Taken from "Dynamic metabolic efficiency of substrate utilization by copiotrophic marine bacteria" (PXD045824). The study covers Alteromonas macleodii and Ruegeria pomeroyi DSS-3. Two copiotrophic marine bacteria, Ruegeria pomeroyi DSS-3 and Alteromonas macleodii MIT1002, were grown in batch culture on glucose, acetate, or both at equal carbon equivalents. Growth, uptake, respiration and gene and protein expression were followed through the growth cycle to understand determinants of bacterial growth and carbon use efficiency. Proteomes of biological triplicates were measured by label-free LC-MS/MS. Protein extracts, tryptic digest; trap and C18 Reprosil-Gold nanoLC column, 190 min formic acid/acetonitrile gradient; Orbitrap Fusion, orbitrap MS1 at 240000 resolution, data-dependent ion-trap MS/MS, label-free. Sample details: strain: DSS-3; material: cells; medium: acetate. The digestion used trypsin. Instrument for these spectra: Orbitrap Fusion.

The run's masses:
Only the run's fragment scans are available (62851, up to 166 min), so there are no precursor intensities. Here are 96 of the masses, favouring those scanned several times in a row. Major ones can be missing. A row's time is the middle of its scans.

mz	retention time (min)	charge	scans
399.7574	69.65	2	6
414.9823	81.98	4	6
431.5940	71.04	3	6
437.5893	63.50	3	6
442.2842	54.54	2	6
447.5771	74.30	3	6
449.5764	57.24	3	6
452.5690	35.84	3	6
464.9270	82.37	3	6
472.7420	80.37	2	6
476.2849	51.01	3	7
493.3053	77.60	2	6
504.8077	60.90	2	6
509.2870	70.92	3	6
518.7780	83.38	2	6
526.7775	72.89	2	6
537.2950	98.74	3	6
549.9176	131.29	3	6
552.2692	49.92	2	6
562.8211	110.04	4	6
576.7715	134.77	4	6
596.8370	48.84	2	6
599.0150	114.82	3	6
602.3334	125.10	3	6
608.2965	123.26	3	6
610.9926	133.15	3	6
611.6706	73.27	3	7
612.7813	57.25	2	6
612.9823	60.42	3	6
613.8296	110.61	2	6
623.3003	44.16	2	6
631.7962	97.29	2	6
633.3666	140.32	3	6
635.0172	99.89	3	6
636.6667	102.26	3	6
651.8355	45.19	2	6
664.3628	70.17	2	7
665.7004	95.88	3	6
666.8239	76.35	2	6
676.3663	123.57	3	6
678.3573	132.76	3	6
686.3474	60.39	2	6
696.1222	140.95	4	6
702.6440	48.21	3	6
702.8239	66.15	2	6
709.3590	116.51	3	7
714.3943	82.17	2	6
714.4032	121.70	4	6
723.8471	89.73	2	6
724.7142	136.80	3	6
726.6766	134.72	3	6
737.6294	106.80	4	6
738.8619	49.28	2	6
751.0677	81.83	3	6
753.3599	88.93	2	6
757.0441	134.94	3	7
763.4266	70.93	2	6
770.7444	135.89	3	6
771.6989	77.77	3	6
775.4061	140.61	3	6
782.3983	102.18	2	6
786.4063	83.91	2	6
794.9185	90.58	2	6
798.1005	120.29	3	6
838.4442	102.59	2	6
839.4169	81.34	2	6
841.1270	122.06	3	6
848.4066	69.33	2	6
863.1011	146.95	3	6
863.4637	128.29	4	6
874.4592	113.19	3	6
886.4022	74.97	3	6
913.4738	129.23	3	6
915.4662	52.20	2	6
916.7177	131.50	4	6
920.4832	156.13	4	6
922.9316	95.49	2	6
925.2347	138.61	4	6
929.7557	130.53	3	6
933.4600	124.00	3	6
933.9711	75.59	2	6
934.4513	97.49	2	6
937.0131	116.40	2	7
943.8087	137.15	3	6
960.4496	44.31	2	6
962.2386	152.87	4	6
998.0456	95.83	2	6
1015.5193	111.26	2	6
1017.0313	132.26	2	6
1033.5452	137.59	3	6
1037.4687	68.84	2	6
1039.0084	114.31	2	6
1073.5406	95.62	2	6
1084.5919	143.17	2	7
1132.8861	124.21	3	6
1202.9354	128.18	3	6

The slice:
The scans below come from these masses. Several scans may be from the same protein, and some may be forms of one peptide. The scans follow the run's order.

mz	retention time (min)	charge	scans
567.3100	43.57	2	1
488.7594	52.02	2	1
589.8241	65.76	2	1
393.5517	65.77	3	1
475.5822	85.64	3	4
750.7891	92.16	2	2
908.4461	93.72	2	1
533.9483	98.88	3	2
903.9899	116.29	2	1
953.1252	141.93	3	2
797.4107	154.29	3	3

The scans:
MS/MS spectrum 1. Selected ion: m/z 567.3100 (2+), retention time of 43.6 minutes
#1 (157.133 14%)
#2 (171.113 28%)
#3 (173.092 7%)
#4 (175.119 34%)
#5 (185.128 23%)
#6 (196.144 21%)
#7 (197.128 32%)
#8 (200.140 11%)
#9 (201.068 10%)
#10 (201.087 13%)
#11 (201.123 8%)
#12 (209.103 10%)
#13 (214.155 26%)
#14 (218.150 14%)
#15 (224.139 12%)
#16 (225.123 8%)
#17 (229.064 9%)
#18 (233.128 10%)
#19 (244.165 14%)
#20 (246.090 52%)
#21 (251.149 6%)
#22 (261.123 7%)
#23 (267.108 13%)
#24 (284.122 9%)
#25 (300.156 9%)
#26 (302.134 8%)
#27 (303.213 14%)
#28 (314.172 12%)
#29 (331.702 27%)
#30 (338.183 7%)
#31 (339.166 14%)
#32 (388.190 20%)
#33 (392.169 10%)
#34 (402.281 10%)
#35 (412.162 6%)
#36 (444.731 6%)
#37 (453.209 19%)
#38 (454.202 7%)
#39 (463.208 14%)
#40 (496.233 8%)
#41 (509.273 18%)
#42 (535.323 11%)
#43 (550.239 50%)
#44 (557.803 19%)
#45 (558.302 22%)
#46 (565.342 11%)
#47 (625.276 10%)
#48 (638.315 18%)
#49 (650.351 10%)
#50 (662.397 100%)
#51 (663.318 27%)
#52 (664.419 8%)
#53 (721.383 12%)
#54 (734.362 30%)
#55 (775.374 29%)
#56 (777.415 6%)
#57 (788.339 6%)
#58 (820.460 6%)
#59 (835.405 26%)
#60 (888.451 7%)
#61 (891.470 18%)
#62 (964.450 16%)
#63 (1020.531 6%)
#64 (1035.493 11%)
ID: QLNDPYVKR at M+1
Match confidence: 0.99
Fragment annotation: 662.397 [y5] | 175.119 [y1] | 331.702 [y5²⁺] | 214.155 [a2] | 558.302 [precursor-H2O²⁺ iso1] | 453.209 [b4-H2O] | 557.803 [precursor-H2O²⁺] | 891.470 [y7] | 303.213 [y2] | 339.166 [b3-NH3] | 224.139 [b2-H2O] | 565.342 [y4] | 402.281 [y3] | 225.123 [b2-NH3] | 338.183 [b3-H2O]

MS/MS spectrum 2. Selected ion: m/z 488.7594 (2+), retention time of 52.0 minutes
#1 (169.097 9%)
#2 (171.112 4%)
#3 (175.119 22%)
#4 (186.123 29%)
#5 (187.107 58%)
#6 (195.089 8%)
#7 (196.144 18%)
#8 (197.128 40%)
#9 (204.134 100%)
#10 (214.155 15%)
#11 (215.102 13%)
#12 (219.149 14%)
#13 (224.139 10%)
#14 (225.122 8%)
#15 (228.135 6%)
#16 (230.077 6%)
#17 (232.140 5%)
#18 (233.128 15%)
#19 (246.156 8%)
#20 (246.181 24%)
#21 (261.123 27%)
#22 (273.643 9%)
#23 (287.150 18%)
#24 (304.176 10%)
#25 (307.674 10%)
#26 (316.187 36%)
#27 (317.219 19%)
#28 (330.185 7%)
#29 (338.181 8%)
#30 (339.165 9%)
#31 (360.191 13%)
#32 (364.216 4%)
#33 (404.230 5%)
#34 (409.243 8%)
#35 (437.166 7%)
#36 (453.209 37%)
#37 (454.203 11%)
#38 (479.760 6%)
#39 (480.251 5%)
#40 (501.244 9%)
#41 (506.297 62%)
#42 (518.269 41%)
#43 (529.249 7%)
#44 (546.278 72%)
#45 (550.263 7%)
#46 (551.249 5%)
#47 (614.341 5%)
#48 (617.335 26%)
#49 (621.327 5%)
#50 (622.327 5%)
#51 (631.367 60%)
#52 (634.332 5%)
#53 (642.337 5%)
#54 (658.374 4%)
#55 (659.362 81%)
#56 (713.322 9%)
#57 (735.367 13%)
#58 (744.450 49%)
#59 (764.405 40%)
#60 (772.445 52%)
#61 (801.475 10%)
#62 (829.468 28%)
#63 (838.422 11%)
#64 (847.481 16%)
ID: QLNDPYVK
Match confidence: 0.99
Fragment annotation: 506.297 [y4] | 453.209 [b4-H2O] | 246.181 [y2] | 214.155 [a2] | 735.367 [y6] | 224.139 [b2-H2O] | 339.165 [b3-NH3] | 713.322 [b6-H2O] | 409.243 [y3] | 338.181 [b3-H2O] | 225.122 [b2-NH3] | 550.263 [b5-H2O] | 551.249 [b5-NH3] | 621.327 [y5]
Likely co-fragmented peptide: FRQNLLGK, 2+, precursor 488.29. Ions: 204.134 [y2] | 304.176 [b2] | 317.219 [y3] | 546.278 [b4] | 659.362 [b5] | 772.445 [b6] | 829.468 [b7]

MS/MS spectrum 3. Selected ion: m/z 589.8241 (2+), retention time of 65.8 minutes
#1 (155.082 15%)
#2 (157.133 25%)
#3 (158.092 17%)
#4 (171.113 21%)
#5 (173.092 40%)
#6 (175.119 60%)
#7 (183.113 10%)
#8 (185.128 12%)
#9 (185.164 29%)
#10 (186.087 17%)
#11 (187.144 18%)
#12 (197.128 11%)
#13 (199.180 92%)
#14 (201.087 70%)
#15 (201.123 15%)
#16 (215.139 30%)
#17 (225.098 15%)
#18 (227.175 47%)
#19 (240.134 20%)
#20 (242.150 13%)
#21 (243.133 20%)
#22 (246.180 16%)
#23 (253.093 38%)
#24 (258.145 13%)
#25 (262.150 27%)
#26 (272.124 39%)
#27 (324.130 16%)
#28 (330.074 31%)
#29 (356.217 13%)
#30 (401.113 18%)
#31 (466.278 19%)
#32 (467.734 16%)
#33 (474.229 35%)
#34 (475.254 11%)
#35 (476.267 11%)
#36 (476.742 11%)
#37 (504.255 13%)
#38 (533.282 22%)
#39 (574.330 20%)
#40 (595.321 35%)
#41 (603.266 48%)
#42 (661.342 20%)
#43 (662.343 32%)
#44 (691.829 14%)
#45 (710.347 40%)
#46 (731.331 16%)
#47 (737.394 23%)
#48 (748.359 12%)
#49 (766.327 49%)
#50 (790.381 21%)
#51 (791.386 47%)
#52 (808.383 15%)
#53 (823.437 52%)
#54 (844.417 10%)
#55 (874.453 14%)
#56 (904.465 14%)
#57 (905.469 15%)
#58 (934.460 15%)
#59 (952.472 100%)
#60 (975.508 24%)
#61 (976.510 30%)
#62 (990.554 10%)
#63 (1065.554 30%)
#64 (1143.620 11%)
ID: ILELDEKYR
Match confidence: 0.99
Fragment annotation: 952.472 [y7] | 199.180 [a2] | 175.119 [y1] | 823.437 [y6] | 227.175 [b2] | 710.347 [y5] | 595.321 [y4] | 1065.554 [y8] | 533.282 [y8²⁺] | 466.278 [y3] | 158.092 [y1-NH3] | 467.734 [y7-H2O²⁺] | 934.460 [y7-H2O] | 356.217 [b3] | 476.742 [y7²⁺]

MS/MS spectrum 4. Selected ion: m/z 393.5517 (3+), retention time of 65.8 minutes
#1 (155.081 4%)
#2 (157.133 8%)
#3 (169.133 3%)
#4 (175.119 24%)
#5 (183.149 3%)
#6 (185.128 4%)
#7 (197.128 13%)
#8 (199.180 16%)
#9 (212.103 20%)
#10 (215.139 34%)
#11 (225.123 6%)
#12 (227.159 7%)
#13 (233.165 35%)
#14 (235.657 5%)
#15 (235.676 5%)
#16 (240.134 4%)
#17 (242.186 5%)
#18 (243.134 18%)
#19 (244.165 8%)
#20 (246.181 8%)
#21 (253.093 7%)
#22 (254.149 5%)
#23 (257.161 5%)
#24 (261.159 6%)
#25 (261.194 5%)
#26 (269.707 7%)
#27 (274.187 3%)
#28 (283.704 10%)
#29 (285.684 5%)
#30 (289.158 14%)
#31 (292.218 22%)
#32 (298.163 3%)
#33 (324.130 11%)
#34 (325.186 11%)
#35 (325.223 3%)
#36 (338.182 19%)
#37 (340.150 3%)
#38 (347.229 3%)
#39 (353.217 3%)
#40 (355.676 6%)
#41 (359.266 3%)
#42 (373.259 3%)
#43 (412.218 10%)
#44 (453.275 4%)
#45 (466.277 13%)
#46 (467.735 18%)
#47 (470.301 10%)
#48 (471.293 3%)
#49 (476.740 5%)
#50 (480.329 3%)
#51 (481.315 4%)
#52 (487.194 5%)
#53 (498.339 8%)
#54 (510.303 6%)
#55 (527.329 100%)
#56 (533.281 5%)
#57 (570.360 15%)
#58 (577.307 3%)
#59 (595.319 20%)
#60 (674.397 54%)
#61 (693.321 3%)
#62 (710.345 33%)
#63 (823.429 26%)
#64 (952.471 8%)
The same neutral mass as scan 3, at another charge and at about the same time. Recurring here: that scan's y1, y3, y4, y5, y6, y7, y7²⁺ and y8²⁺.
ID: ILELDEKYR
Match confidence: 0.99
Fragment annotation: 710.345 [y5] | 823.429 [y6] | 175.119 [y1] | 595.319 [y4] | 338.182 [y2] | 467.735 [y7-H2O²⁺] | 199.180 [a2] | 289.158 [y4-H2O²⁺] | 466.277 [y3] | 412.218 [y6²⁺] | 952.471 [y7] | 355.676 [y5²⁺] | 476.740 [y7²⁺] | 533.281 [y8²⁺] | 298.163 [y4²⁺] | 693.321 [y5-NH3] | 577.307 [y4-H2O]

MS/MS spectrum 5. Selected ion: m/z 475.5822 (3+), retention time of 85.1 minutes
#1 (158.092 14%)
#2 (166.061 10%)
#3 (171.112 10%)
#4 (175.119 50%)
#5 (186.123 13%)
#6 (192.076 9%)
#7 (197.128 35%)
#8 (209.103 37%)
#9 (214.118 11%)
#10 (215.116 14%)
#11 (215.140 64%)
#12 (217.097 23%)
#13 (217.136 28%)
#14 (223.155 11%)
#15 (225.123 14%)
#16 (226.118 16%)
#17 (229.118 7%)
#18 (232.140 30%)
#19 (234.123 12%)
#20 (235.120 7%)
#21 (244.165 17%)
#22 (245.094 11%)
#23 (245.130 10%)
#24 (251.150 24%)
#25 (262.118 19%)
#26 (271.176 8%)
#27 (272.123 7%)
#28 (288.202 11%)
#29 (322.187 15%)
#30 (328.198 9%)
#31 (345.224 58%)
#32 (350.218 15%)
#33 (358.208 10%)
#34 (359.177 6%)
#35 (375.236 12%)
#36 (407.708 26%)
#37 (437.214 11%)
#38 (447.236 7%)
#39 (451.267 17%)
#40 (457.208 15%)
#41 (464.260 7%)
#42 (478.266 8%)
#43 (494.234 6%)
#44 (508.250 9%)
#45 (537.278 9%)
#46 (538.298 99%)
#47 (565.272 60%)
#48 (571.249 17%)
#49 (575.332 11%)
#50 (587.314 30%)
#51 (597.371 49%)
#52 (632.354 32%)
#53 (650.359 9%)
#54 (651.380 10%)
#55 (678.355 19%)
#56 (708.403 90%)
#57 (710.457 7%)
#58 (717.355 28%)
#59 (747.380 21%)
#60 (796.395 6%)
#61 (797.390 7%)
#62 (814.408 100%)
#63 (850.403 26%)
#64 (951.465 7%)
ID: AHLDAGLDGVMIGR
Match confidence: 0.99
Fragment annotation: 565.272 [b6] | 345.224 [y3] | 175.119 [y1] | 209.103 [b2] | 632.354 [y6] | 232.140 [y2] | 850.403 [b9] | 747.380 [y7] | 678.355 [b7] | 322.187 [b3] | 158.092 [y1-NH3] | 215.116 [y2-NH3] | 437.214 [b4] | 575.332 [y5] | 508.250 [b5] | 537.278 [a6] | 328.198 [y3-NH3] | 650.359 [a7] | 272.123 [internal-DGV]
Likely co-fragmented peptide: FNVLHPPFDNPK, 3+, precursor 475.58. Ions: 244.165 [y2] | 262.118 [b2] | 358.208 [y3] | 717.355 [y6] | 814.408 [y7] | 951.465 [y8]

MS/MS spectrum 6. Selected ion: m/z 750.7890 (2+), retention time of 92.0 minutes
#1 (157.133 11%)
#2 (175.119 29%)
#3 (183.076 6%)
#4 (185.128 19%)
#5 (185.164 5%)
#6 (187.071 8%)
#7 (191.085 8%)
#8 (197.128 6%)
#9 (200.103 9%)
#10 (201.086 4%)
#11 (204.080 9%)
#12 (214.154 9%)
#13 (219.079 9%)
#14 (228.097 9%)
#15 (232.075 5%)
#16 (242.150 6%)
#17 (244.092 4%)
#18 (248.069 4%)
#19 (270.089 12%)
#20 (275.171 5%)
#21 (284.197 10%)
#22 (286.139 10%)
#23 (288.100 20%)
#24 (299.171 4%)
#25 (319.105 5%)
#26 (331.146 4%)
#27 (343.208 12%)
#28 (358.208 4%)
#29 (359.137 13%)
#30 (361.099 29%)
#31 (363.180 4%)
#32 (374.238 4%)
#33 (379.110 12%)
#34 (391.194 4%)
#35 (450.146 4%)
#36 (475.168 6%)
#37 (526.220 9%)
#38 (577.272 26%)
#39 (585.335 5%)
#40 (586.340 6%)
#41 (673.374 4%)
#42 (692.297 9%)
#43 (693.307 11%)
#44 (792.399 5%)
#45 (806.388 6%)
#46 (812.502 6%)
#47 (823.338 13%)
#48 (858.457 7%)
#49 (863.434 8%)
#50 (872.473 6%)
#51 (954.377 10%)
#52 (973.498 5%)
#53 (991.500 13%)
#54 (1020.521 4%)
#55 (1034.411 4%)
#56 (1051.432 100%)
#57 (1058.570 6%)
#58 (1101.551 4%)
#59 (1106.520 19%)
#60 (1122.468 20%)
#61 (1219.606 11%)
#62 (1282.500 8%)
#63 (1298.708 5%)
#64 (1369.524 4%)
ID: MSC[Carbamidomethyl]APMMDWTDR
Match confidence: 0.99
Fragment annotation: 1051.432 [y8] | 361.099 [b3-H2O] | 175.119 [y1] | 577.272 [y4] | 1122.468 [y9] | 823.338 [y6] | 379.110 [b3] | 954.377 [y7] | 204.080 [internal-C[Carbamidomethyl]A-CO] | 692.297 [y5] | 219.079 [b2] | 526.220 [y8²⁺] | 1282.500 [y10] | 191.085 [a2] | 475.168 [internal-PMMD] | 232.075 [internal-C[Carbamidomethyl]A] | 319.105 [internal-SC[Carbamidomethyl]A] | 1034.411 [y8-NH3] | 1369.524 [y11] | 391.194 [y3] | 450.146 [b4] | 248.069 [internal-SC[Carbamidomethyl]]

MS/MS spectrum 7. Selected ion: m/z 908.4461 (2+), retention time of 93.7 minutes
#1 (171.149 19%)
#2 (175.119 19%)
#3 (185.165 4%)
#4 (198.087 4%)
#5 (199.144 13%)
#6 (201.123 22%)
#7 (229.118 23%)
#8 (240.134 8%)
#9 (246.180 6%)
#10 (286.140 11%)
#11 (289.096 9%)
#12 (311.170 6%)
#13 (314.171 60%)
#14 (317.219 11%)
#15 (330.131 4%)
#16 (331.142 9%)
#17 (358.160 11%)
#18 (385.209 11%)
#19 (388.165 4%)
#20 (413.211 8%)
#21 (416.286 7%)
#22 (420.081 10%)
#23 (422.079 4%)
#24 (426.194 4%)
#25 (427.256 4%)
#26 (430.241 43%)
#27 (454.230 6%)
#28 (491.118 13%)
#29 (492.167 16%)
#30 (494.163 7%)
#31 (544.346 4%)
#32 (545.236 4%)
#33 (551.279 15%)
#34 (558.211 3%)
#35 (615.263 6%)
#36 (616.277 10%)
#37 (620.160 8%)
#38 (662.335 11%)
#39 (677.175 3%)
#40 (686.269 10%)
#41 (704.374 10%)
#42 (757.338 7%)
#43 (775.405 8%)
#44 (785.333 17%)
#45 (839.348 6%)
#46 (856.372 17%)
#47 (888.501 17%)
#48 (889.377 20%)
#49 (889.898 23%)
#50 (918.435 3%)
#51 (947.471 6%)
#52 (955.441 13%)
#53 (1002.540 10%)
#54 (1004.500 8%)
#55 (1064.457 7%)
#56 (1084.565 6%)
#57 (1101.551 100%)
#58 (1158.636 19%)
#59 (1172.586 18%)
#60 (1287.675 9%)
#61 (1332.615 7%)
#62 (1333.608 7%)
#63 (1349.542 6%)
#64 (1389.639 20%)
ID: VVDLGC[Carbamidomethyl]APGGWC[Carbamidomethyl]QVAVK
Match confidence: 0.99
Fragment annotation: 1101.551 [y10] | 314.171 [b3] | 1389.639 [y13] | 171.149 [a2] | 1172.586 [y11] | 551.279 [y10²⁺] | 199.144 [b2] | 286.140 [internal-DLG] | 317.219 [y3] | 385.209 [internal-VDLG] | 704.374 [y6] | 686.269 [internal-PGGWC[Carbamidomethyl]Q] | 331.142 [internal-LGC[Carbamidomethyl]] | 289.096 [internal-GC[Carbamidomethyl]A] | 1004.500 [y9] | 1333.608 [y12 iso1] | 1332.615 [y12] | 416.286 [y4] | 246.180 [y2] | 947.471 [y8] | 544.346 [y5] | 427.256 [b4] | 388.165 [internal-C[Carbamidomethyl]QV] | 558.211 [internal-PGGWC[Carbamidomethyl]]

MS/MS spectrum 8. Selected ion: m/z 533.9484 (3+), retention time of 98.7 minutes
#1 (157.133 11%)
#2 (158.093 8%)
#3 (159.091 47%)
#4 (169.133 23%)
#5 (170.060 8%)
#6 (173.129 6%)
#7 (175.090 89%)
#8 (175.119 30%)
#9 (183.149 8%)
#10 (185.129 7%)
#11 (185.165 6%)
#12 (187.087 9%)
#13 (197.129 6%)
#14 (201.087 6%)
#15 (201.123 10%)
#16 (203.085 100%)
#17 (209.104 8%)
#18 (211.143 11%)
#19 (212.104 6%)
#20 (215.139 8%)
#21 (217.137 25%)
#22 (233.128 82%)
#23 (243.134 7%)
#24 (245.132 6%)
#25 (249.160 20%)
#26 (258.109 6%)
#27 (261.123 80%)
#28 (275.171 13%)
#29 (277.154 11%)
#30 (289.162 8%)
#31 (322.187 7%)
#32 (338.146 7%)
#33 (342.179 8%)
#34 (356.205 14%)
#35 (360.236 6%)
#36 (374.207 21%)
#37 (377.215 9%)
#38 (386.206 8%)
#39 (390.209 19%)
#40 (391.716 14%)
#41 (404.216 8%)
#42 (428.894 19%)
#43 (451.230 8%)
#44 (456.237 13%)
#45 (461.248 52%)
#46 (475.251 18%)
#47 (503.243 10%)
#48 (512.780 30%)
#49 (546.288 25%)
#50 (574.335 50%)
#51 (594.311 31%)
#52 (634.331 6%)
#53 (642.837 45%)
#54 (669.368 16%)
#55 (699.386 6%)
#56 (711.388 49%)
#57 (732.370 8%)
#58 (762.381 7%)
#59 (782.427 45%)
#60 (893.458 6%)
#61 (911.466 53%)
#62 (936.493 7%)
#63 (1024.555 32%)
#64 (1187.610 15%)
ID: AMLPYIEAHLATGGR
Match confidence: 0.99
Fragment annotation: 203.085 [b2] | 175.090 [a2] | 233.128 [internal-PY-CO] | 261.123 [internal-PY] | 911.466 [y9] | 461.248 [y5] | 574.335 [y6] | 711.388 [y7] | 782.427 [y8] | 642.837 [y12²⁺] | 1024.555 [y10] | 594.311 [y11²⁺] | 512.780 [y10²⁺] | 175.119 [y1] | 217.137 [internal-ML-CO] | 374.207 [internal-LPY] | 249.160 [internal-YI-CO] | 428.894 [y12³⁺] | 390.209 [y4] | 1187.610 [y11] | 391.716 [y8²⁺] | 456.237 [y9²⁺] | 211.143 [internal-LP] | 277.154 [internal-YI] | 157.133 [internal-LA-CO] | 289.162 [y3] | 451.230 [internal-IEAH] | 209.104 [internal-AH] | 183.149 [internal-LP-CO] | 158.093 [y1-NH3] | 215.139 [internal-IE-CO] | 338.146 [internal-EAH] | 322.187 [internal-AHL] | 243.134 [internal-IE] | 185.129 [internal-LA] | 893.458 [y9-H2O] | 699.386 [y13²⁺] | 201.087 [internal-EA] | 245.132 [internal-ML] | 634.331 [y12-NH3²⁺]

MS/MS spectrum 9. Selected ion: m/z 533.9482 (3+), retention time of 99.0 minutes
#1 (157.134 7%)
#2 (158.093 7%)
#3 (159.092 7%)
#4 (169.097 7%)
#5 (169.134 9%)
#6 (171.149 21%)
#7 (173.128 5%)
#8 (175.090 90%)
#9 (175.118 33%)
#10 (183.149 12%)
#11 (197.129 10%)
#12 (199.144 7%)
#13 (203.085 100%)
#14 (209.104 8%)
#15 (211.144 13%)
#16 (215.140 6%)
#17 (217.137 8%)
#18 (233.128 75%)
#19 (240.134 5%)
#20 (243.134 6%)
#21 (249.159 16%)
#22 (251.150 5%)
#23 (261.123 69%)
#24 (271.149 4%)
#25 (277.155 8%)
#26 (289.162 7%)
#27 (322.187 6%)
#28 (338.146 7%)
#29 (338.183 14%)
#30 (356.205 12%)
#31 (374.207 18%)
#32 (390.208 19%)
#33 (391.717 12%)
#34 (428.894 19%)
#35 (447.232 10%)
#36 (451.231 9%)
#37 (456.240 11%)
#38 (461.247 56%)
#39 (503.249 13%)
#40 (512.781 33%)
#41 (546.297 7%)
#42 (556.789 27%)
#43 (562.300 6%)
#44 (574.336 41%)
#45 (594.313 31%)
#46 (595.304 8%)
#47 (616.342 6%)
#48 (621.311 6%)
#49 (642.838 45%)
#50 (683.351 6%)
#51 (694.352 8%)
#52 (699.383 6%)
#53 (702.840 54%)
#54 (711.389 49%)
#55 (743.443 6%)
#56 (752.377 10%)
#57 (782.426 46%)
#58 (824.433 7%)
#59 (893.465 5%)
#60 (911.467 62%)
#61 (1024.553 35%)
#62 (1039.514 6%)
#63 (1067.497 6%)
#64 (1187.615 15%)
The same precursor as scan 8 and at about the same time. Recurring here: scan 8's y9²⁺, y10, y10²⁺, y11, y11²⁺, y12²⁺, y12³⁺ and y13²⁺.
ID: AMLPYIEAHLATGGR
Match confidence: 0.99
Fragment annotation: 203.085 [b2] | 175.090 [a2] | 233.128 [internal-PY-CO] | 261.123 [internal-PY] | 911.467 [y9] | 461.247 [y5] | 711.389 [y7] | 782.426 [y8] | 642.838 [y12²⁺] | 574.336 [y6] | 1024.553 [y10] | 175.118 [y1] | 512.781 [y10²⁺] | 594.313 [y11²⁺] | 390.208 [y4] | 428.894 [y12³⁺] | 374.207 [internal-LPY] | 249.159 [internal-YI-CO] | 1187.615 [y11] | 211.144 [internal-LP] | 503.249 [internal-PYIE] | 391.717 [y8²⁺] | 183.149 [internal-LP-CO] | 456.240 [y9²⁺] | 447.232 [y9-H2O²⁺] | 451.231 [internal-IEAH] | 209.104 [internal-AH] | 277.155 [internal-YI] | 289.162 [y3] | 338.146 [internal-EAH] | 158.093 [y1-NH3] | 243.134 [internal-IE] | 322.187 [internal-AHL] | 215.140 [internal-IE-CO] | 699.383 [y13²⁺] | 251.150 [internal-HL] | 893.465 [y9-H2O] | 271.149 [y3-H2O]

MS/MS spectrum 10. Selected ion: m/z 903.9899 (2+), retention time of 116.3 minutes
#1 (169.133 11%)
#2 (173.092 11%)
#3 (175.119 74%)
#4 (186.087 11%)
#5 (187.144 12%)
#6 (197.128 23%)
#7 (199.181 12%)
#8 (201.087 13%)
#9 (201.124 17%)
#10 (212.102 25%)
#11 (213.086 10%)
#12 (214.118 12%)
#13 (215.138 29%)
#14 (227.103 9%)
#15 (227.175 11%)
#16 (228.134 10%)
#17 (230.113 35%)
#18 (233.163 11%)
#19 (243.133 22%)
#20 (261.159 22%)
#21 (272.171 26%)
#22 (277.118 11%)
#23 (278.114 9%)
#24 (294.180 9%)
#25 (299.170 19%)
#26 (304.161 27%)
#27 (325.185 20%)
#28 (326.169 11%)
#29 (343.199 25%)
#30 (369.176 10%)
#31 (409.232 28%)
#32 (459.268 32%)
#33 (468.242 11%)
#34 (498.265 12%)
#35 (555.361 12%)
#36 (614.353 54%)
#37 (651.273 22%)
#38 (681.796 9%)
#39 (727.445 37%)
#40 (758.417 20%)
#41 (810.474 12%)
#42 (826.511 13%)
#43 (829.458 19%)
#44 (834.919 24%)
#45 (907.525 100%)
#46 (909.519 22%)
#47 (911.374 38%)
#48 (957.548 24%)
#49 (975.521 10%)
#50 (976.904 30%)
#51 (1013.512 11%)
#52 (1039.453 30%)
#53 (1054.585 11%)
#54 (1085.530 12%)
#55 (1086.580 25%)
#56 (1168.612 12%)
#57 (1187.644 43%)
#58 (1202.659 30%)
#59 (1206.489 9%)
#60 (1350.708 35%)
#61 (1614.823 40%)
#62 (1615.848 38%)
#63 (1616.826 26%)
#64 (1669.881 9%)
ID: QTLLYTEMVTAPALVR at M+1
Match confidence: 0.90
Fragment annotation: 175.119 [y1] | 1187.644 [y11] | 727.445 [y7] | 1350.708 [y12] | 230.113 [b2] | 212.102 [b2-H2O] | 343.199 [b3] | 957.548 [y9] | 325.185 [b3-H2O] | 826.511 [y8] | 555.361 [y5] | 326.169 [b3-NH3] | 213.086 [b2-NH3]

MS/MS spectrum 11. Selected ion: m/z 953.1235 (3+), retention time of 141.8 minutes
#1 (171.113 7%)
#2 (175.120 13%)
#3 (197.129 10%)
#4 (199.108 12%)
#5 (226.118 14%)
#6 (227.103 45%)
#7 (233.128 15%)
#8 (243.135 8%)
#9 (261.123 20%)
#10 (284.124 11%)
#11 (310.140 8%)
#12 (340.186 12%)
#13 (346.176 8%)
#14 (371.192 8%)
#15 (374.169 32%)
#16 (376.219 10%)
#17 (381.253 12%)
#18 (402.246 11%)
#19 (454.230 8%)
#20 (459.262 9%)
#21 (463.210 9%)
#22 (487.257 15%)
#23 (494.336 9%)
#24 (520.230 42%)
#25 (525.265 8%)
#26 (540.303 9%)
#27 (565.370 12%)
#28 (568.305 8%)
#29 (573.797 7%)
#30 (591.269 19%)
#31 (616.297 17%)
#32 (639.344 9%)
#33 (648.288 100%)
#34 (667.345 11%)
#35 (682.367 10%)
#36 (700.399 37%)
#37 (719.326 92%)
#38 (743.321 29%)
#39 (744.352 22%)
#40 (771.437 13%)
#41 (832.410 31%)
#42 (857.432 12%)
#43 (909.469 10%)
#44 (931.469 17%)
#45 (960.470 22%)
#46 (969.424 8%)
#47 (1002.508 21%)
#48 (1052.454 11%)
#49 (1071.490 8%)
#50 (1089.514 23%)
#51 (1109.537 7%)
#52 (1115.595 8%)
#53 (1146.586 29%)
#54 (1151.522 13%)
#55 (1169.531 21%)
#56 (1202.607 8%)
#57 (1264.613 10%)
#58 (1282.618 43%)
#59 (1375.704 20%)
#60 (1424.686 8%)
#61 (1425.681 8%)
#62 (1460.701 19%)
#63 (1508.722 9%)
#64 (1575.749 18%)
ID: IGVDDQDPETVLPEFLEQIAGAGC[Carbamidomethyl]QR
Match confidence: 0.99
Fragment annotation: 648.288 [y6] | 719.326 [y7] | 227.103 [internal-PE] | 1282.618 [b12] | 520.230 [y4] | 374.169 [internal-PEF] | 832.410 [y8] | 743.321 [b7] | 1089.514 [y10] | 960.470 [y9] | 1169.531 [b11] | 1460.701 [y13-H2O] | 591.269 [y5] | 1575.749 [y14] | 616.297 [internal-PEFLE] | 487.257 [internal-LPEF] | 175.120 [y1] | 1151.522 [b11-H2O] | 340.186 [internal-LPE] | 199.108 [internal-PE-CO] | 1052.454 [b10-H2O] | 1264.613 [b12-H2O] | 540.303 [internal-PETVL] | 1508.722 [b14] | 463.210 [y3] | 969.424 [b9] | 243.135 [internal-LE] | 1202.607 [y11] | 371.192 [internal-LEQ] | 171.113 [b2]
Likely co-fragmented peptide: AVPADGLAAAIEAEVTPYLAC[Carbamidomethyl]APGAVASAK, 3+, precursor 952.16. Ions: 376.219 [y4] | 454.230 [b5] | 700.399 [y8] | 771.437 [y9] | 931.469 [y10] | 1002.508 [y11] | 1115.595 [y12] | 1375.704 [y14]

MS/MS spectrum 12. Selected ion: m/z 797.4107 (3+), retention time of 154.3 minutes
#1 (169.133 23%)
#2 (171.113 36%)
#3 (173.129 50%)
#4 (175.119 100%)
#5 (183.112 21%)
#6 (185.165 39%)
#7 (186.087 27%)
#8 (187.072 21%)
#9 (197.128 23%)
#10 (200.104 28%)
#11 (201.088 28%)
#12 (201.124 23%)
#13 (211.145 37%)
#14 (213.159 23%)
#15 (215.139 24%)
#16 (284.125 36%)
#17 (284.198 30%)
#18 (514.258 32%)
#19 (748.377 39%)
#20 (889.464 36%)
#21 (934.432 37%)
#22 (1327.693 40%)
ID: no peptide assigned

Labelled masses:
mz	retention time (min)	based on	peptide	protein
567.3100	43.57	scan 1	QLNDPYVKR at M+1	rlmE
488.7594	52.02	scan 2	QLNDPYVK	rlmE
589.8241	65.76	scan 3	ILELDEKYR	rlmE
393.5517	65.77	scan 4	ILELDEKYR	rlmE
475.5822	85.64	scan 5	AHLDAGLDGVMIGR	dusA
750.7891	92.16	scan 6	MSC[Carbamidomethyl]APMMDWTDR	dusA
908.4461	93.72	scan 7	VVDLGC[Carbamidomethyl]APGGWC[Carbamidomethyl]QVAVK	rlmE
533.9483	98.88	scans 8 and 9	AMLPYIEAHLATGGR	dusA
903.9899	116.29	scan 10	QTLLYTEMVTAPALVR at M+1	dusA
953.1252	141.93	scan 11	IGVDDQDPETVLPEFLEQIAGAGC[Carbamidomethyl]QR	dusA
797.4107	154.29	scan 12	unlabelled	-

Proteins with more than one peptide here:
- Scans 1, 2, 3, 4 and 7: 4 peptides of Ribosomal RNA large subunit methyltransferase E (rlmE, Q5LSB0). These scans cover residues 34-42, 56-64 and 72-88 of its 233 residues.
- Scans 5, 6, 8, 9, 10 and 11: 5 peptides of tRNA-dihydrouridine(20/20a) synthase (dusA, Q5LQV9). These scans cover residues 13-24, 36-51, 142-167, 222-235 and 267-281 of its 344 residues.